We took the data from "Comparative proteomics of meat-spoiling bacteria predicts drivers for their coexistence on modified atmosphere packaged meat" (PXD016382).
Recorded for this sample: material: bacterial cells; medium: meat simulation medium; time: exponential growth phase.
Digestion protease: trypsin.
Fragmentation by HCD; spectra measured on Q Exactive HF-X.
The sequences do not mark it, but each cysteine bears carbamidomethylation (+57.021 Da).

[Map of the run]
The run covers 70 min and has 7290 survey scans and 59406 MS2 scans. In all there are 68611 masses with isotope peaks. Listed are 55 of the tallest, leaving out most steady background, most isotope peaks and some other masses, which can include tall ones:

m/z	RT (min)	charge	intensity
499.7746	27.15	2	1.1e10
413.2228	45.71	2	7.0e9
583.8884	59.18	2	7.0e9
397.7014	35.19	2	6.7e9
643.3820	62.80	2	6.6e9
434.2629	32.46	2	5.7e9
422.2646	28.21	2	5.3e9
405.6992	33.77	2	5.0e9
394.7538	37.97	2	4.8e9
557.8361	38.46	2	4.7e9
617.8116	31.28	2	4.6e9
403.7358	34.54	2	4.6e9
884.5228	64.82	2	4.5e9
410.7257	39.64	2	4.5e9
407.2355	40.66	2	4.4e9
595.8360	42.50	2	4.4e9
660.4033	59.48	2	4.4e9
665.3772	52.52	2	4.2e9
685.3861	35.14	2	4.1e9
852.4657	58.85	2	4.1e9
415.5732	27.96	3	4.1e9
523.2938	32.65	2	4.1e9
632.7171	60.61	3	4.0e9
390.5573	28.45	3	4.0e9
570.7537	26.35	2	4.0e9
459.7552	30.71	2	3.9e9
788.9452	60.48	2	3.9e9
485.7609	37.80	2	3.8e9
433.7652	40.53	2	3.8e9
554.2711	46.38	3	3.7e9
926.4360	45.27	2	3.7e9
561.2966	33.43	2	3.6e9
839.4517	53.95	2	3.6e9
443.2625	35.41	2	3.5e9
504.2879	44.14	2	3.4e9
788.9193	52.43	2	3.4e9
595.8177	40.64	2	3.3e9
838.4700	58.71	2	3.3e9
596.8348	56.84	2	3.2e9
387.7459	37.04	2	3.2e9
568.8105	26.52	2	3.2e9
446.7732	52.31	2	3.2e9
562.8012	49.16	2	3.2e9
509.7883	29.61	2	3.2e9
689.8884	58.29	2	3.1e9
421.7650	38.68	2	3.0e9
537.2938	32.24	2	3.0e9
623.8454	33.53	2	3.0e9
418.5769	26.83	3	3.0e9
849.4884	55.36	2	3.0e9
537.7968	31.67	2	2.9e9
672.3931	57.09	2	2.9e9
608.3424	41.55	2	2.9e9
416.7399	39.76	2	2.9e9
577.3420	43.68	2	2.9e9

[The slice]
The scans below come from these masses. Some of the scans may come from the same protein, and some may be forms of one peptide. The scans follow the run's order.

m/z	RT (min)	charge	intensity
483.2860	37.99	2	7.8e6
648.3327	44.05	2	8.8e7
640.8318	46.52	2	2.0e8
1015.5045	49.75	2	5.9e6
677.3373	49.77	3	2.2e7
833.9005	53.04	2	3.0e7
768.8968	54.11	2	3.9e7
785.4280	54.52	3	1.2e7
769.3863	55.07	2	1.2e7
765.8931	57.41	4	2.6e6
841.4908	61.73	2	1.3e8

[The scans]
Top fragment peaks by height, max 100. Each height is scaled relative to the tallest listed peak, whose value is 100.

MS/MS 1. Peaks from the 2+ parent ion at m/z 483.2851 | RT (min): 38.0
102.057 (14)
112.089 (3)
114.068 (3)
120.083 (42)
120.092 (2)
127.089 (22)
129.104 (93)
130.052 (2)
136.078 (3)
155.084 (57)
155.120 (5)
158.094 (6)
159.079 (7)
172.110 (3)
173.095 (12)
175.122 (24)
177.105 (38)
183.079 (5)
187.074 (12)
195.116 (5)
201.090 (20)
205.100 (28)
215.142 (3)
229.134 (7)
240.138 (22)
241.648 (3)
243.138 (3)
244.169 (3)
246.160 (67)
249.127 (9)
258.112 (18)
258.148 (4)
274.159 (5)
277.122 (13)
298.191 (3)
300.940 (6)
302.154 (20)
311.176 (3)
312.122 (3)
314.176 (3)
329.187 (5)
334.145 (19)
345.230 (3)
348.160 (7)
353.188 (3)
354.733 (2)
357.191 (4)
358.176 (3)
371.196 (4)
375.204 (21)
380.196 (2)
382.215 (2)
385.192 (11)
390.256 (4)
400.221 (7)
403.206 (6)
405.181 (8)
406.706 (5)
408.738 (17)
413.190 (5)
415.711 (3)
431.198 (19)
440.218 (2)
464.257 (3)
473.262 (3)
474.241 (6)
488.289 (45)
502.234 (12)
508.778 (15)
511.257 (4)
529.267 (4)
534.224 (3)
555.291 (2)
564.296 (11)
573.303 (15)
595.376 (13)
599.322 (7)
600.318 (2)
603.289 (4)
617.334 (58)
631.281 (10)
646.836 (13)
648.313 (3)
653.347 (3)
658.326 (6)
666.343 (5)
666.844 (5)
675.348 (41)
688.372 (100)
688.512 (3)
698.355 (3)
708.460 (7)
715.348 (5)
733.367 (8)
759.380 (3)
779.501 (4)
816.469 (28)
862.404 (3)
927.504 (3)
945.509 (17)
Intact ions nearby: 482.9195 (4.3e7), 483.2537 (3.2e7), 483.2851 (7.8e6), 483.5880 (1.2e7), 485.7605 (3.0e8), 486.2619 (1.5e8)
What each peak is: 175.122 y1, 246.160 y2, 345.230 y3, 241.648 y4 2+, 595.376 y5, 298.191 y5 2+, 708.460 y6, 354.733 y6 2+, 779.501 y7, 390.256 y7 2+, 187.074 b2, 258.112 b3, 371.196 b4, 311.176 b6 2+, 158.094 y1-NH3, 229.134 y2-NH3, 353.188 b4-H2O, 159.079 a2, 112.089 imm. R-NH3
Leading candidate: DAALLHVAR
Confidence: 0.90

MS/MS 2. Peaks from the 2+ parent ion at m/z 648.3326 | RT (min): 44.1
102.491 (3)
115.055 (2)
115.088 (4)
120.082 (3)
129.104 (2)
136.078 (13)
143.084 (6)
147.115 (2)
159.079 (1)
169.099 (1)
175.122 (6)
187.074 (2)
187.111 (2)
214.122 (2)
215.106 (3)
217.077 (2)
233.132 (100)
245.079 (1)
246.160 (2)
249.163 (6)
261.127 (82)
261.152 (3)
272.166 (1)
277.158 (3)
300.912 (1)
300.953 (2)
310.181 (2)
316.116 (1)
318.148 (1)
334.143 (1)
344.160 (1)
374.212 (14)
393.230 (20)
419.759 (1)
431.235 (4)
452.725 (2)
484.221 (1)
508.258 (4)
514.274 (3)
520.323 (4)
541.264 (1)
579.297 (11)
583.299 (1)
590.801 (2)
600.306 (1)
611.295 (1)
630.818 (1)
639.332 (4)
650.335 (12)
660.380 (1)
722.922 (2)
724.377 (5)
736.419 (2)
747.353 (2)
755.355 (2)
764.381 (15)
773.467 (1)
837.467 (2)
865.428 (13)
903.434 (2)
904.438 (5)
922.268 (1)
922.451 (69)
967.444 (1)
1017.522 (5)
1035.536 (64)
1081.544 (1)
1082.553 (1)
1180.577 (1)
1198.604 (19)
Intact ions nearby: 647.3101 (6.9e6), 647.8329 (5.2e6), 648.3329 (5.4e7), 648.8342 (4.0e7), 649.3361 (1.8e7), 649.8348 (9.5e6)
What each peak is: 175.122 y1, 246.160 y2, 393.230 y3, 508.258 y4, 579.297 y5, 650.335 y6, 764.381 y7, 865.428 y8, 922.451 y9, 1035.536 y10, 1198.604 y11, 261.127 b2, 374.212 b3, 431.235 b4, 903.434 b9, 747.353 y7-NH3, 904.438 y9-H2O, 452.725 y9-H2O 2+, 1017.522 y10-H2O, 590.801 y11-H2O 2+, 514.274 b5-H2O, 233.132 a2, 639.332 precursor-H2O 2+, 115.088 int(AA-CO), 143.084 int(AA), 159.079 int(GT), 187.074 int(AD), 249.163 int(YL-CO), 272.166 int(LGT), 277.158 int(YL), 334.143 int(ADF), 344.160 int(GTNA), 120.082 imm. F, 136.078 imm. Y
Leading candidate: PYLGTNAADFAR
Confidence: 0.99

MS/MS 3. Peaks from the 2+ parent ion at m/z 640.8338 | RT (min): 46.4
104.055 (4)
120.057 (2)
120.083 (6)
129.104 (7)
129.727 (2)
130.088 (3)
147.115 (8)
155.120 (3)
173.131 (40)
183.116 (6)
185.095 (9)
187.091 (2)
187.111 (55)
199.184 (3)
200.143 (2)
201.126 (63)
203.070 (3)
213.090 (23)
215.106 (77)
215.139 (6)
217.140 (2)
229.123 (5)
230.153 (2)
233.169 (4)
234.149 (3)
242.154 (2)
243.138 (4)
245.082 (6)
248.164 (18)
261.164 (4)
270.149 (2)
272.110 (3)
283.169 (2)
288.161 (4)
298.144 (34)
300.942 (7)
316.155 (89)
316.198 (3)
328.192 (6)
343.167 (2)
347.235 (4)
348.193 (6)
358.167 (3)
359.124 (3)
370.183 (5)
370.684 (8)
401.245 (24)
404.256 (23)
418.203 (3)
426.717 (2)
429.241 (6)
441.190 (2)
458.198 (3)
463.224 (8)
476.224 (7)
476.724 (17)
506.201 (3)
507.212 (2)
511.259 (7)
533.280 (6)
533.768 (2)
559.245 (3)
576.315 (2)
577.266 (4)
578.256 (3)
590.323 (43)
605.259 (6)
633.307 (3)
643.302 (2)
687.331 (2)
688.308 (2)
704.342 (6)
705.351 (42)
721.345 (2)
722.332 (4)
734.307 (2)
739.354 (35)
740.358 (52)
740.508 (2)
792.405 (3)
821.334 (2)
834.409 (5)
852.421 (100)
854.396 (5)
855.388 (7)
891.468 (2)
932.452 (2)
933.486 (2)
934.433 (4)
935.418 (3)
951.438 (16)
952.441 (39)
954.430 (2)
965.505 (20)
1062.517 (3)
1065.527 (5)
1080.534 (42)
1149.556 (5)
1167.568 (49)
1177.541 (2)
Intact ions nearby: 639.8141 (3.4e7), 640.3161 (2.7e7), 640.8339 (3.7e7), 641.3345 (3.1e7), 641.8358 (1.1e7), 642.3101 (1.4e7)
What each peak is: 147.115 y1, 248.164 y2, 347.235 y3, 404.256 y4, 590.323 y6, 705.351 y7, 852.421 y8, 426.717 y8 2+, 965.505 y9, 1080.534 y10, 1167.568 y11, 201.126 b2, 316.155 b3, 429.241 b4, 576.315 b5, 934.433 b9, 129.104 y1-H2O, 130.088 y1-NH3, 230.153 y2-H2O, 834.409 y8-H2O, 418.203 y8-NH3 2+, 1062.517 y10-H2O, 1149.556 y11-H2O, 183.116 b2-H2O, 298.144 b3-H2O, 173.131 a2, 288.161 a3, 401.245 a4, 203.070 int(SD), 229.123 int(DI), 233.169 int(IF-CO), 261.164 int(IF), 343.167 int(GEGV), 359.124 int(DGEG), 463.224 int(SDIF), 120.083 imm. F
Leading candidate: ISDIFDGEGVTK
Confidence: 0.99
Likely also present: DVLPDPMYNSK (2+, m/z 639.82): 215.106 b2, 234.149 y2, 328.192 b3, 348.193 y3, 511.259 y4, 739.354 y6, 951.438 y8

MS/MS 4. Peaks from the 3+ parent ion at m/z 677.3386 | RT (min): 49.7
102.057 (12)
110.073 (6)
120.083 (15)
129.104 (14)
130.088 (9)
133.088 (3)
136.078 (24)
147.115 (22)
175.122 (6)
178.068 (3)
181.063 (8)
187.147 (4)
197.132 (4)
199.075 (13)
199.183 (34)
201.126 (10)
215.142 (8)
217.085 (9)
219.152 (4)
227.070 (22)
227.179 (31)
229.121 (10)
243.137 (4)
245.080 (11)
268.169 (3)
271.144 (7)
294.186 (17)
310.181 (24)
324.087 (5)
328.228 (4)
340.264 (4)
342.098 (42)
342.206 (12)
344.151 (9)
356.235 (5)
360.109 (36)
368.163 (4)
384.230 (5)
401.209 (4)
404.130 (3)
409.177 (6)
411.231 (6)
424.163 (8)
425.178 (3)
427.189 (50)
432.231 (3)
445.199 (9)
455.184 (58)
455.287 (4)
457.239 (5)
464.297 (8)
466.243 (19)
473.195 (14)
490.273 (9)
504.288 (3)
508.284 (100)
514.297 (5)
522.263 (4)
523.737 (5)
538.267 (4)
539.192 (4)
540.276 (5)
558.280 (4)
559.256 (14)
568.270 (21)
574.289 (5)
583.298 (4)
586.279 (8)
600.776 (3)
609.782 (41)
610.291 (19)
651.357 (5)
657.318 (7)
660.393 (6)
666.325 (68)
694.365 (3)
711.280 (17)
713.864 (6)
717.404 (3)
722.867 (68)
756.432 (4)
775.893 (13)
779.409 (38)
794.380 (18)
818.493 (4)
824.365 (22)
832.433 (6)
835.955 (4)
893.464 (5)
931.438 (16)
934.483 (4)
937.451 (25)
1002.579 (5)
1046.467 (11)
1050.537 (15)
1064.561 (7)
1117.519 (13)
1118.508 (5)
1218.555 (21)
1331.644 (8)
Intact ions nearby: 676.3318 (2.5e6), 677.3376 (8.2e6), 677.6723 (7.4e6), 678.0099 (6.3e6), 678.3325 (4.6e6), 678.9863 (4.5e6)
What each peak is: 147.115 y1, 310.181 y2, 411.231 y3, 508.284 y4, 794.380 y7, 931.438 y8, 1046.467 y9, 523.737 y9 2+, 559.256 y10 2+, 1218.555 y11, 609.782 y11 2+, 1331.644 y12, 666.325 y12 2+, 722.867 y13 2+, 779.409 y14 2+, 835.955 y15 2+, 893.464 y16 2+, 245.080 b2, 360.109 b3, 473.195 b4, 586.279 b5, 129.104 y1-H2O, 130.088 y1-NH3, 490.273 y4-H2O, 600.776 y11-H2O 2+, 657.318 y12-H2O 2+, 713.864 y13-H2O 2+, 227.070 b2-H2O, 342.098 b3-H2O, 455.184 b4-H2O, 568.270 b5-H2O, 102.057 a1, 217.085 a2, 445.199 a4, 187.147 int(IT-CO), 197.132 int(IT-H2O), 199.183 int(LL-CO), 201.126 int(DL-CO), 215.142 int(IT), 227.179 int(LL), 229.121 int(DL), 328.228 int(IIT), 340.264 int(LLI), 342.206 int(DLL), 344.151 int(DDL), 401.209 int(ITAD), 424.163 int(DHGN), 457.239 int(DDLL), 110.073 imm. H, 136.078 imm. Y
Leading candidate: EDDLLIITADHGNDPTYK
Confidence: 0.99

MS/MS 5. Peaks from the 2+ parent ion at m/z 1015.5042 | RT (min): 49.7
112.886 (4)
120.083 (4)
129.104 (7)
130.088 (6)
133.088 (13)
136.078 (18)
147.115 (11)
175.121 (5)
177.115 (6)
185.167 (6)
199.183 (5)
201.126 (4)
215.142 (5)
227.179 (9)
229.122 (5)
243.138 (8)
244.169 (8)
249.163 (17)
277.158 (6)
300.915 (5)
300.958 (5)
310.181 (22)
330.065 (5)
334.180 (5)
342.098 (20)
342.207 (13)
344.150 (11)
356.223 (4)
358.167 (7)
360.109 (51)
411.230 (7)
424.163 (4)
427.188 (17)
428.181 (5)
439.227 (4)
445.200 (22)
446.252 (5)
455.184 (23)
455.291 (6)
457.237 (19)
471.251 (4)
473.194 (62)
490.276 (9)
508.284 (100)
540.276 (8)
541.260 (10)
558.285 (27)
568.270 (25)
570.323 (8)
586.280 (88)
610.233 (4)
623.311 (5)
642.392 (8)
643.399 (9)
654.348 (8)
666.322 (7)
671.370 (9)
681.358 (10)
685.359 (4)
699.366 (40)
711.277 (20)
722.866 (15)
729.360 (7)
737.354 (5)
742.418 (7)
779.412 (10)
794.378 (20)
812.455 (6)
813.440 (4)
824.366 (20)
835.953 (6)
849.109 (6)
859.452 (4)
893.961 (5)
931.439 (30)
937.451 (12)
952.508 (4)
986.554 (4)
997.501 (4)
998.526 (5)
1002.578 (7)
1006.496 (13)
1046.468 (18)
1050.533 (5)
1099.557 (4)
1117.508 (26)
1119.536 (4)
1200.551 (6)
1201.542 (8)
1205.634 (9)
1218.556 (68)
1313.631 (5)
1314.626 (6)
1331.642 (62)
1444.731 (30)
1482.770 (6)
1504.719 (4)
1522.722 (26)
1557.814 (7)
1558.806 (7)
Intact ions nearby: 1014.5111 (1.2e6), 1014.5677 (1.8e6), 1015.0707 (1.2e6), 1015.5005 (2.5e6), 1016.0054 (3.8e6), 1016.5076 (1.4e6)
The same neutral mass as scan 4, in a different charge state and at about the same time. Shared peaks include that scan's y8, y9, y11, y12, y12 2+, y13 2+, y14 2+ and y15 2+.
What each peak is: 147.115 y1, 310.181 y2, 411.230 y3, 508.284 y4, 623.311 y5, 737.354 y6, 794.378 y7, 931.439 y8, 1046.468 y9, 1117.508 y10, 1218.556 y11, 1331.642 y12, 666.322 y12 2+, 1444.731 y13, 722.866 y13 2+, 1557.814 y14, 779.412 y14 2+, 835.953 y15 2+, 360.109 b3, 473.194 b4, 586.280 b5, 699.366 b6, 812.455 b7, 1522.722 b14, 129.104 y1-H2O, 130.088 y1-NH3, 490.276 y4-H2O, 1200.551 y11-H2O, 1313.631 y12-H2O, 1314.626 y12-NH3, 342.098 b3-H2O, 455.184 b4-H2O, 568.270 b5-H2O, 681.358 b6-H2O, 1504.719 b14-H2O, 445.200 a4, 558.285 a5, 671.370 a6, 1006.496 precursor-H2O 2+, 199.183 int(LL-CO), 201.126 int(DL-CO), 215.142 int(IT), 227.179 int(LL), 229.122 int(DL), 342.207 int(DLL), 344.150 int(DDL), 424.163 int(DHGN), 428.181 int(NDPT), 455.291 int(DLLI), 457.237 int(DDLL), 136.078 imm. Y, 1558.806 y14 13C
Leading candidate: EDDLLIITADHGNDPTYK
Confidence: 0.99

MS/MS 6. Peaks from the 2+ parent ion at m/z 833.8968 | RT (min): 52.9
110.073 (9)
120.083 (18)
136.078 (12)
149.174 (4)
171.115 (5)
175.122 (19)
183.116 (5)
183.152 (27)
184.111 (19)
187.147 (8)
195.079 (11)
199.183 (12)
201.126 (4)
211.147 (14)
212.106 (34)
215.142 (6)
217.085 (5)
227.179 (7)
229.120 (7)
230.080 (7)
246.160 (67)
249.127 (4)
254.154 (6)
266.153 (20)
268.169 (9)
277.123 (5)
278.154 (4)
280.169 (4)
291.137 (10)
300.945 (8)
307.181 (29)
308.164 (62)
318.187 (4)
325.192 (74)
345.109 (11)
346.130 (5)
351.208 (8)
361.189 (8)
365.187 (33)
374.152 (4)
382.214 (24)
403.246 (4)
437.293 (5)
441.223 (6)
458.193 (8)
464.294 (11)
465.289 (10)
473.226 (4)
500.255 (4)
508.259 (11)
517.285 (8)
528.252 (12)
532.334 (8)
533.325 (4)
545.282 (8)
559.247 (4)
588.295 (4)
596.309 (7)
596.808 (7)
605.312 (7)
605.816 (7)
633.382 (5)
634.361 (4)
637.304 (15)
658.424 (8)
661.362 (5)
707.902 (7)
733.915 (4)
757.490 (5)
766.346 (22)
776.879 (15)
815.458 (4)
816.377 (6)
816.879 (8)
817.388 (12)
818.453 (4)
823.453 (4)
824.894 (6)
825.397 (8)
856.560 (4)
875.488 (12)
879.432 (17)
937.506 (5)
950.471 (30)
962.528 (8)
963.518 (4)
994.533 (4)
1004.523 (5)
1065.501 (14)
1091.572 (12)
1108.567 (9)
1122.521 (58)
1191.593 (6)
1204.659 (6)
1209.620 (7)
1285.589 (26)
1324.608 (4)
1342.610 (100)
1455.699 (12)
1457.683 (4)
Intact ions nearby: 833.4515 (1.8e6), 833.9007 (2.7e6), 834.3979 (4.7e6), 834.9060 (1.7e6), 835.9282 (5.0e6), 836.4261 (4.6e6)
What each peak is: 175.122 y1, 246.160 y2, 361.189 y3, 508.259 y4, 637.304 y5, 766.346 y6, 879.432 y7, 950.471 y8, 1065.501 y9, 1122.521 y10, 1285.589 y11, 1342.610 y12, 1455.699 y13, 776.879 y14 2+, 212.106 b2, 325.192 b3, 382.214 b4, 545.282 b5, 1324.608 y12-H2O, 195.079 b2-NH3, 307.181 b3-H2O, 308.164 b3-NH3, 365.187 b4-NH3, 528.252 b5-NH3, 184.111 a2, 517.285 a5, 824.894 precursor-H2O 2+, 171.115 int(IG), 183.152 int(PI-CO), 211.147 int(PI), 249.127 int(EF-CO), 268.169 int(PIG), 277.123 int(EF), 120.083 imm. F, 136.078 imm. Y, 825.397 precursor-H2O 2+ 13C
Leading candidate: NPIGYGDALEEFDAR
Confidence: 0.90

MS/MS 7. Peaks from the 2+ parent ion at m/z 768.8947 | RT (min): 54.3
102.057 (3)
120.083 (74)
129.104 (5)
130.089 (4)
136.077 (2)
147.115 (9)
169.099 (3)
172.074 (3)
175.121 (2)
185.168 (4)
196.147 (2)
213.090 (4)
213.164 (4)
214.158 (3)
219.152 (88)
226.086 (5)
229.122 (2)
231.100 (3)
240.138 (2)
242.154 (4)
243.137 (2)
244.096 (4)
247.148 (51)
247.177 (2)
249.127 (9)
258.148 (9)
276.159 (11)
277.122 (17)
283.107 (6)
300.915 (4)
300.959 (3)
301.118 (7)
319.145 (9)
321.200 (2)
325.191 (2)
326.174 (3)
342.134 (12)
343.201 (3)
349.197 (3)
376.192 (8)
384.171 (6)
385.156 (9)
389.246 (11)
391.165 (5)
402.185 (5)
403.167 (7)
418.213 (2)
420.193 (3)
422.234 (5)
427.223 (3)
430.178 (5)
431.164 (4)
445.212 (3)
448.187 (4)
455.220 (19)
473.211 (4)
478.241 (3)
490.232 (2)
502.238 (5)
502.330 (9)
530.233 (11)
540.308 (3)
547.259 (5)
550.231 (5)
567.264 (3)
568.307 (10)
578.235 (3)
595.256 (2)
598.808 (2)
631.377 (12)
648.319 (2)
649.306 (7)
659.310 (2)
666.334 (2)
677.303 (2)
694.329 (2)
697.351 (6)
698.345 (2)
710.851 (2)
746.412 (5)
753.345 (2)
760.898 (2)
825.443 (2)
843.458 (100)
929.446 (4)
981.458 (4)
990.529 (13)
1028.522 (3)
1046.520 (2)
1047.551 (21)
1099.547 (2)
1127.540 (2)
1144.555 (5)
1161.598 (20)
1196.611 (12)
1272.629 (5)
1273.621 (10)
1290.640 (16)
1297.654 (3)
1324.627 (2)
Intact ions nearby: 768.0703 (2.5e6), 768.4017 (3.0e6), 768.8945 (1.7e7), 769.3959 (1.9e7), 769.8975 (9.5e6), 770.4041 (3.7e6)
What each peak is: 147.115 y1, 276.159 y2, 389.246 y3, 502.330 y4, 631.377 y5, 843.458 y7, 422.234 y7 2+, 990.529 y8, 1047.551 y9, 1161.598 y10, 1290.640 y11, 247.148 b2, 376.192 b3, 490.232 b4, 547.259 b5, 694.329 b6, 129.104 y1-H2O, 130.089 y1-NH3, 258.148 y2-H2O, 825.443 y7-H2O, 1272.629 y11-H2O, 1273.621 y11-NH3, 710.851 y12-NH3 2+, 473.211 b4-NH3, 530.233 b5-NH3, 677.303 b6-NH3, 219.152 a2, 666.334 a6, 172.074 int(NG), 213.090 int(PD), 226.086 int(EN-H2O), 243.137 int(EL), 244.096 int(EN), 249.127 int(FE-CO), 277.122 int(FE), 283.107 int(ENG-H2O), 301.118 int(ENG), 319.145 int(NGF), 342.134 int(PDE), 391.165 int(FEN), 448.187 int(FENG), 455.220 int(PDEL), 568.307 int(PDELI), 697.351 int(PDELIE), 102.057 imm. E, 120.083 imm. F
Leading candidate: VFENGFPDELIEK
Confidence: 0.99

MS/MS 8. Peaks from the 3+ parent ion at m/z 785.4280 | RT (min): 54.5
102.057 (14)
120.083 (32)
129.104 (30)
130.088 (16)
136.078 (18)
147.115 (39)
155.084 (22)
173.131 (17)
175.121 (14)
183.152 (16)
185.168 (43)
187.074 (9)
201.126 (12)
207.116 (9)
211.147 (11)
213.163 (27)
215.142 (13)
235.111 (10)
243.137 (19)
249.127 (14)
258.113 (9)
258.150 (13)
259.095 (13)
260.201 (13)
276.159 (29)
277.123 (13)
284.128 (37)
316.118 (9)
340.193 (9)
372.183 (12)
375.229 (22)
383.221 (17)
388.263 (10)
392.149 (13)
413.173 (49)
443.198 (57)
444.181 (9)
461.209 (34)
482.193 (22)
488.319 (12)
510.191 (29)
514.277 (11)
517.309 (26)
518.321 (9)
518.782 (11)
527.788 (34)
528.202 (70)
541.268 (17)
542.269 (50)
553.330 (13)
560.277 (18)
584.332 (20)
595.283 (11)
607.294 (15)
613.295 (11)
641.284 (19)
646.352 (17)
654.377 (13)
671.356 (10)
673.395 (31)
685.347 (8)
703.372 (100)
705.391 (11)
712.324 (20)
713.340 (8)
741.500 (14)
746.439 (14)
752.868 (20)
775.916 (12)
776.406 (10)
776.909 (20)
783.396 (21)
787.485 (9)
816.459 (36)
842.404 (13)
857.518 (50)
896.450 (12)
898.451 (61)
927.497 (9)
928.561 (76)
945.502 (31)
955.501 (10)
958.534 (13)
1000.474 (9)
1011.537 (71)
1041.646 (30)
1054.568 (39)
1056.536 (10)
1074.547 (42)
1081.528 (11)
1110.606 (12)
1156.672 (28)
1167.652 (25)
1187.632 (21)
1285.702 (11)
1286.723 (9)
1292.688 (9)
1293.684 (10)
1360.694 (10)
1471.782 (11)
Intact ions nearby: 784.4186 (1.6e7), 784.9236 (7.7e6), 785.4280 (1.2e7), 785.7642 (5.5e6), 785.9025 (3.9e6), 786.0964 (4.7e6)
What each peak is: 147.115 y1, 260.201 y2, 388.263 y3, 517.309 y4, 646.352 y5, 703.372 y6, 816.459 y7, 945.502 y8, 1074.547 y9, 1187.632 y10, 213.163 b2, 1054.568 b11, 527.788 b11 2+, 1167.652 b12, 584.332 b12 2+, 705.391 b14 2+, 129.104 y1-H2O, 130.088 y1-NH3, 927.497 y8-H2O, 1056.536 y9-H2O, 518.782 b11-H2O 2+, 185.168 a2, 316.118 int(GEE), 372.183 int(LEE), 444.181 int(GEEQ), 102.057 imm. E
Leading candidate: VIGNKPASGTEILEELGEEQLK
Confidence: 0.99

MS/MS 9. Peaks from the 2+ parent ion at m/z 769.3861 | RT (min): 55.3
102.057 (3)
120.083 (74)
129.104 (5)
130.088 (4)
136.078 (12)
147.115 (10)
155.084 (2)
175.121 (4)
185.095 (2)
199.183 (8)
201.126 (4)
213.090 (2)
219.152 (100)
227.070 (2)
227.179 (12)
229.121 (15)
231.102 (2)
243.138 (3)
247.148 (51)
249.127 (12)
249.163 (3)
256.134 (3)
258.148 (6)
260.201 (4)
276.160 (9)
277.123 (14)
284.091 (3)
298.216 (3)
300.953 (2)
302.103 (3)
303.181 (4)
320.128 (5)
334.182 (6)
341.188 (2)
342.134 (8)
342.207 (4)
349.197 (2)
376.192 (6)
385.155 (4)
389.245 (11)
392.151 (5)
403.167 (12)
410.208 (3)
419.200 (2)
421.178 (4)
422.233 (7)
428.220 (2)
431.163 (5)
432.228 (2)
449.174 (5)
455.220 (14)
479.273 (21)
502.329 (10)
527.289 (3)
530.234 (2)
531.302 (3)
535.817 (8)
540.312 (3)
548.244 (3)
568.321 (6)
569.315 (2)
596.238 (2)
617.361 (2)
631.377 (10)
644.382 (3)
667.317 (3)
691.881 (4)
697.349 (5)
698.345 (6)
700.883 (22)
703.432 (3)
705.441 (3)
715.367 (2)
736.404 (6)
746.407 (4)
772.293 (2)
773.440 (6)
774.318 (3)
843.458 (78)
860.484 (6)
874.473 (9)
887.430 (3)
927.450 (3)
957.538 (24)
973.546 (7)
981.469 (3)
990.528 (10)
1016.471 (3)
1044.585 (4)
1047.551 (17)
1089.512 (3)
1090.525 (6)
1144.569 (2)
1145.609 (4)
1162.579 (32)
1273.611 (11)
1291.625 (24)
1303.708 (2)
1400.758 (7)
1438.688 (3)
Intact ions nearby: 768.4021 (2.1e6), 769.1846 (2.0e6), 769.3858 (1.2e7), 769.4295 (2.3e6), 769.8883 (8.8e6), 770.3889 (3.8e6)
Compared with scan 7, this peptide measures about 0.98 Da heavier. Recurring here: that scan's y2, y3, y4, y5, y7, y7 2+, y8 and y9. Moved by the same mass: that scan's b5 to 548.244, y10 to 1162.579, y11 to 1291.625.
What each peak is: 147.115 y1, 276.160 y2, 389.245 y3, 502.329 y4, 631.377 y5, 746.407 y6, 843.458 y7, 422.233 y7 2+, 990.528 y8, 1047.551 y9, 1162.579 y10, 1291.625 y11, 1438.688 y12, 247.148 b2, 376.192 b3, 548.244 b5, 129.104 y1-H2O, 130.088 y1-NH3, 258.148 y2-H2O, 1144.569 y10-H2O, 1273.611 y11-H2O, 530.234 b5-H2O, 219.152 a2, 185.095 int(PD-CO), 199.183 int(LI-CO), 213.090 int(PD), 227.179 int(LI), 243.138 int(EL), 249.127 int(FE-CO), 277.123 int(FE), 284.091 int(EN(+0.98)G-H2O), 302.103 int(EN(+0.98)G), 320.128 int(N(+0.98)GF), 342.134 int(PDE), 392.151 int(FEN(+0.98)), 449.174 int(FEN(+0.98)G), 455.220 int(PDEL), 697.349 int(PDELIE), 102.057 imm. E, 120.083 imm. F
Leading candidate: VFEN(+0.98)GFPDELIEK
Confidence: 0.99

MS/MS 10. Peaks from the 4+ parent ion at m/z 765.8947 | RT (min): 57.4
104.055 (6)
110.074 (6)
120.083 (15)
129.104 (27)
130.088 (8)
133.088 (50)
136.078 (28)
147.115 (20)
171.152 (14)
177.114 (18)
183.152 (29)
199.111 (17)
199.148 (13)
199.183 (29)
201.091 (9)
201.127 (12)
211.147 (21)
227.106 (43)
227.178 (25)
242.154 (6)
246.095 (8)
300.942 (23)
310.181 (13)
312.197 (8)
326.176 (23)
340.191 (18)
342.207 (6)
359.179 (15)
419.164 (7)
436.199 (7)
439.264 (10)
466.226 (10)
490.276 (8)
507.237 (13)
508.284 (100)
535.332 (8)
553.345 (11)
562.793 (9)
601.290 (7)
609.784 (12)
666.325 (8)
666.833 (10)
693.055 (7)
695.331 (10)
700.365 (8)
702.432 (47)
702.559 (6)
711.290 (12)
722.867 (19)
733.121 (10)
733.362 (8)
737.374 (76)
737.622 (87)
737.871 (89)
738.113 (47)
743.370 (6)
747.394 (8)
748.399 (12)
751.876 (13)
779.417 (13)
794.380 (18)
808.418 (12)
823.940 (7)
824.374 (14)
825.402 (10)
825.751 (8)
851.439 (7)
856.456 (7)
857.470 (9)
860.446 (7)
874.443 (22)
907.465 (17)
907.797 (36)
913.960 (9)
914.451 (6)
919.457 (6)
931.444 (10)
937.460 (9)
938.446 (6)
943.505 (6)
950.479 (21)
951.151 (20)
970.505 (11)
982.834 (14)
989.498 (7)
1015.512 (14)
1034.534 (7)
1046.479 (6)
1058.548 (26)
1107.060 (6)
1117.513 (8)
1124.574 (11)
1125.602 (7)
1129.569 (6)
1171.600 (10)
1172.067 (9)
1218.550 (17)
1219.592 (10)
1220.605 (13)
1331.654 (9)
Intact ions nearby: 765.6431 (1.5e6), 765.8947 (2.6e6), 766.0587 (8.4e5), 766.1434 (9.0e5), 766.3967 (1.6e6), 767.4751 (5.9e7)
What each peak is: 147.115 y1, 310.181 y2, 508.284 y4, 794.380 y7, 931.444 y8, 466.226 y8 2+, 1046.479 y9, 1117.513 y10, 1218.550 y11, 609.784 y11 2+, 1331.654 y12, 666.325 y12 2+, 722.867 y13 2+, 779.417 y14 2+, 1015.512 y18 2+, 874.443 y23 3+, 907.465 y24 3+, 950.479 y25 3+, 982.834 y26 3+, 737.374 y26 4+, 211.147 b2, 340.191 b3, 439.264 b4, 695.331 b12 2+, 751.876 b13 2+, 808.418 b14 2+, 129.104 y1-H2O, 130.088 y1-NH3, 490.276 y4-H2O, 856.456 b15-NH3 2+, 183.152 a2, 312.197 a3, 326.176 int(PEV), 342.207 int(DLL), 104.055 imm. M, 110.074 imm. H, 120.083 imm. F, 136.078 imm. Y, 737.622 y26 4+ 13C, 737.871 y26 4+ 13C2, 907.797 y24 3+ 13C
Leading candidate: LPEVFANMKEDDLLIITADHGNDPTYK at M+1
Confidence: 0.99

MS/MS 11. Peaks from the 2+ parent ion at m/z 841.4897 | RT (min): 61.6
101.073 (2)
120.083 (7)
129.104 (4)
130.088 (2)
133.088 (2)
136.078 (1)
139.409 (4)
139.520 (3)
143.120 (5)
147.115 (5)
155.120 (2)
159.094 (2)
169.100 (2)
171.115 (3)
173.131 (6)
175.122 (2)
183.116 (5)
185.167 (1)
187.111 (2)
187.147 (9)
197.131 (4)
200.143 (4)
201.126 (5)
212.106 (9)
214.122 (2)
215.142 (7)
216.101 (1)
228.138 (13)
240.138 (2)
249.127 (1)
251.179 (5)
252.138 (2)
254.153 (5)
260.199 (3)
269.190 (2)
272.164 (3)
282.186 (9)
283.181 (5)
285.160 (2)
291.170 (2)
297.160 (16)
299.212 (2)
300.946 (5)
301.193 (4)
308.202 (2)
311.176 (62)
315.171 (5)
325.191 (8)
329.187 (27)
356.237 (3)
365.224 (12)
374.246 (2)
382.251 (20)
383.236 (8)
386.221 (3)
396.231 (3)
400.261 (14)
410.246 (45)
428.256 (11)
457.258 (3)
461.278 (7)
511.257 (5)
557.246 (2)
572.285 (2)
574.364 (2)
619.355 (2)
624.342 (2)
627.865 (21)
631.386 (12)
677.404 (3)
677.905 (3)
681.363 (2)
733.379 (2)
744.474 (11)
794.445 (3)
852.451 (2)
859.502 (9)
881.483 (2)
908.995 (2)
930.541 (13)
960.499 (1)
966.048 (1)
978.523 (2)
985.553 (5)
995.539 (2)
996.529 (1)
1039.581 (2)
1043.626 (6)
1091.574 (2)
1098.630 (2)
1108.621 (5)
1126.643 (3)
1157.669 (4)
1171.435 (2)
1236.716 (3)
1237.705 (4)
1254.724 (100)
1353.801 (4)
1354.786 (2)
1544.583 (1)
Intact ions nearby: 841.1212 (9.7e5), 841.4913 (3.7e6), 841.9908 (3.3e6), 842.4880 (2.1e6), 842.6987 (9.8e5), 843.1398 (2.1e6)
What each peak is: 147.115 y1, 260.199 y2, 374.246 y3, 461.278 y4, 574.364 y5, 631.386 y6, 744.474 y7, 859.502 y8, 930.541 y9, 1043.626 y10, 1157.669 y11, 1254.724 y12, 627.865 y12 2+, 1353.801 y13, 677.404 y13 2+, 228.138 b3, 329.187 b4, 428.256 b5, 1108.621 b12, 129.104 y1-H2O, 130.088 y1-NH3, 356.237 y3-H2O, 457.258 y9-NH3 2+, 1236.716 y12-H2O, 1237.705 y12-NH3, 619.355 y12-NH3 2+, 311.176 b4-H2O, 410.246 b5-H2O, 200.143 a3, 301.193 a4, 400.261 a5, 143.120 int(GL-CO), 171.115 int(GL), 173.131 int(TV-CO), 183.116 int(TV-H2O), 187.147 int(LT-CO), 197.131 int(VP), 201.126 int(TV), 212.106 int(PN), 215.142 int(LT), 254.153 int(GLT-H2O), 272.164 int(GLT), 297.160 int(LSN-H2O), 315.171 int(LSN), 325.191 int(PNL), 396.231 int(PNLA), 511.257 int(PNLAD), 624.342 int(PNLADL), 677.905 y13 2+ 13C
Leading candidate: GGLTVPNLADLGLSNIK
Confidence: 0.99

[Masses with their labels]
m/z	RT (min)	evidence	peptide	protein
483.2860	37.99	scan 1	DAALLHVAR	pduO
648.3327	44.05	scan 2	PYLGTNAADFAR	deoB
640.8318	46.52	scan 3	ISDIFDGEGVTK	deoB
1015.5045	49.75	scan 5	EDDLLIITADHGNDPTYK	deoB
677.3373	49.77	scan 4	EDDLLIITADHGNDPTYK	deoB
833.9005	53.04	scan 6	NPIGYGDALEEFDAR	deoB
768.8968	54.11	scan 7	VFENGFPDELIEK	deoB
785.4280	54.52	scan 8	VIGNKPASGTEILEELGEEQLK	deoB
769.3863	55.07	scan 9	VFEN(+0.98)GFPDELIEK	deoB
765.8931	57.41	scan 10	LPEVFANMKEDDLLIITADHGNDPTYK at M+1	deoB
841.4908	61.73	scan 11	GGLTVPNLADLGLSNIK	deoB

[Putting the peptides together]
- Scans 2, 3, 4, 5, 6, 7, 8, 9, 10 and 11: 8 peptides of Phosphopentomutase (deoB, A0A1D2KBN2). These scans cover residues 43-59, 104-116, 125-146, 199-210, 243-254 and 296-337 of its 394 residues.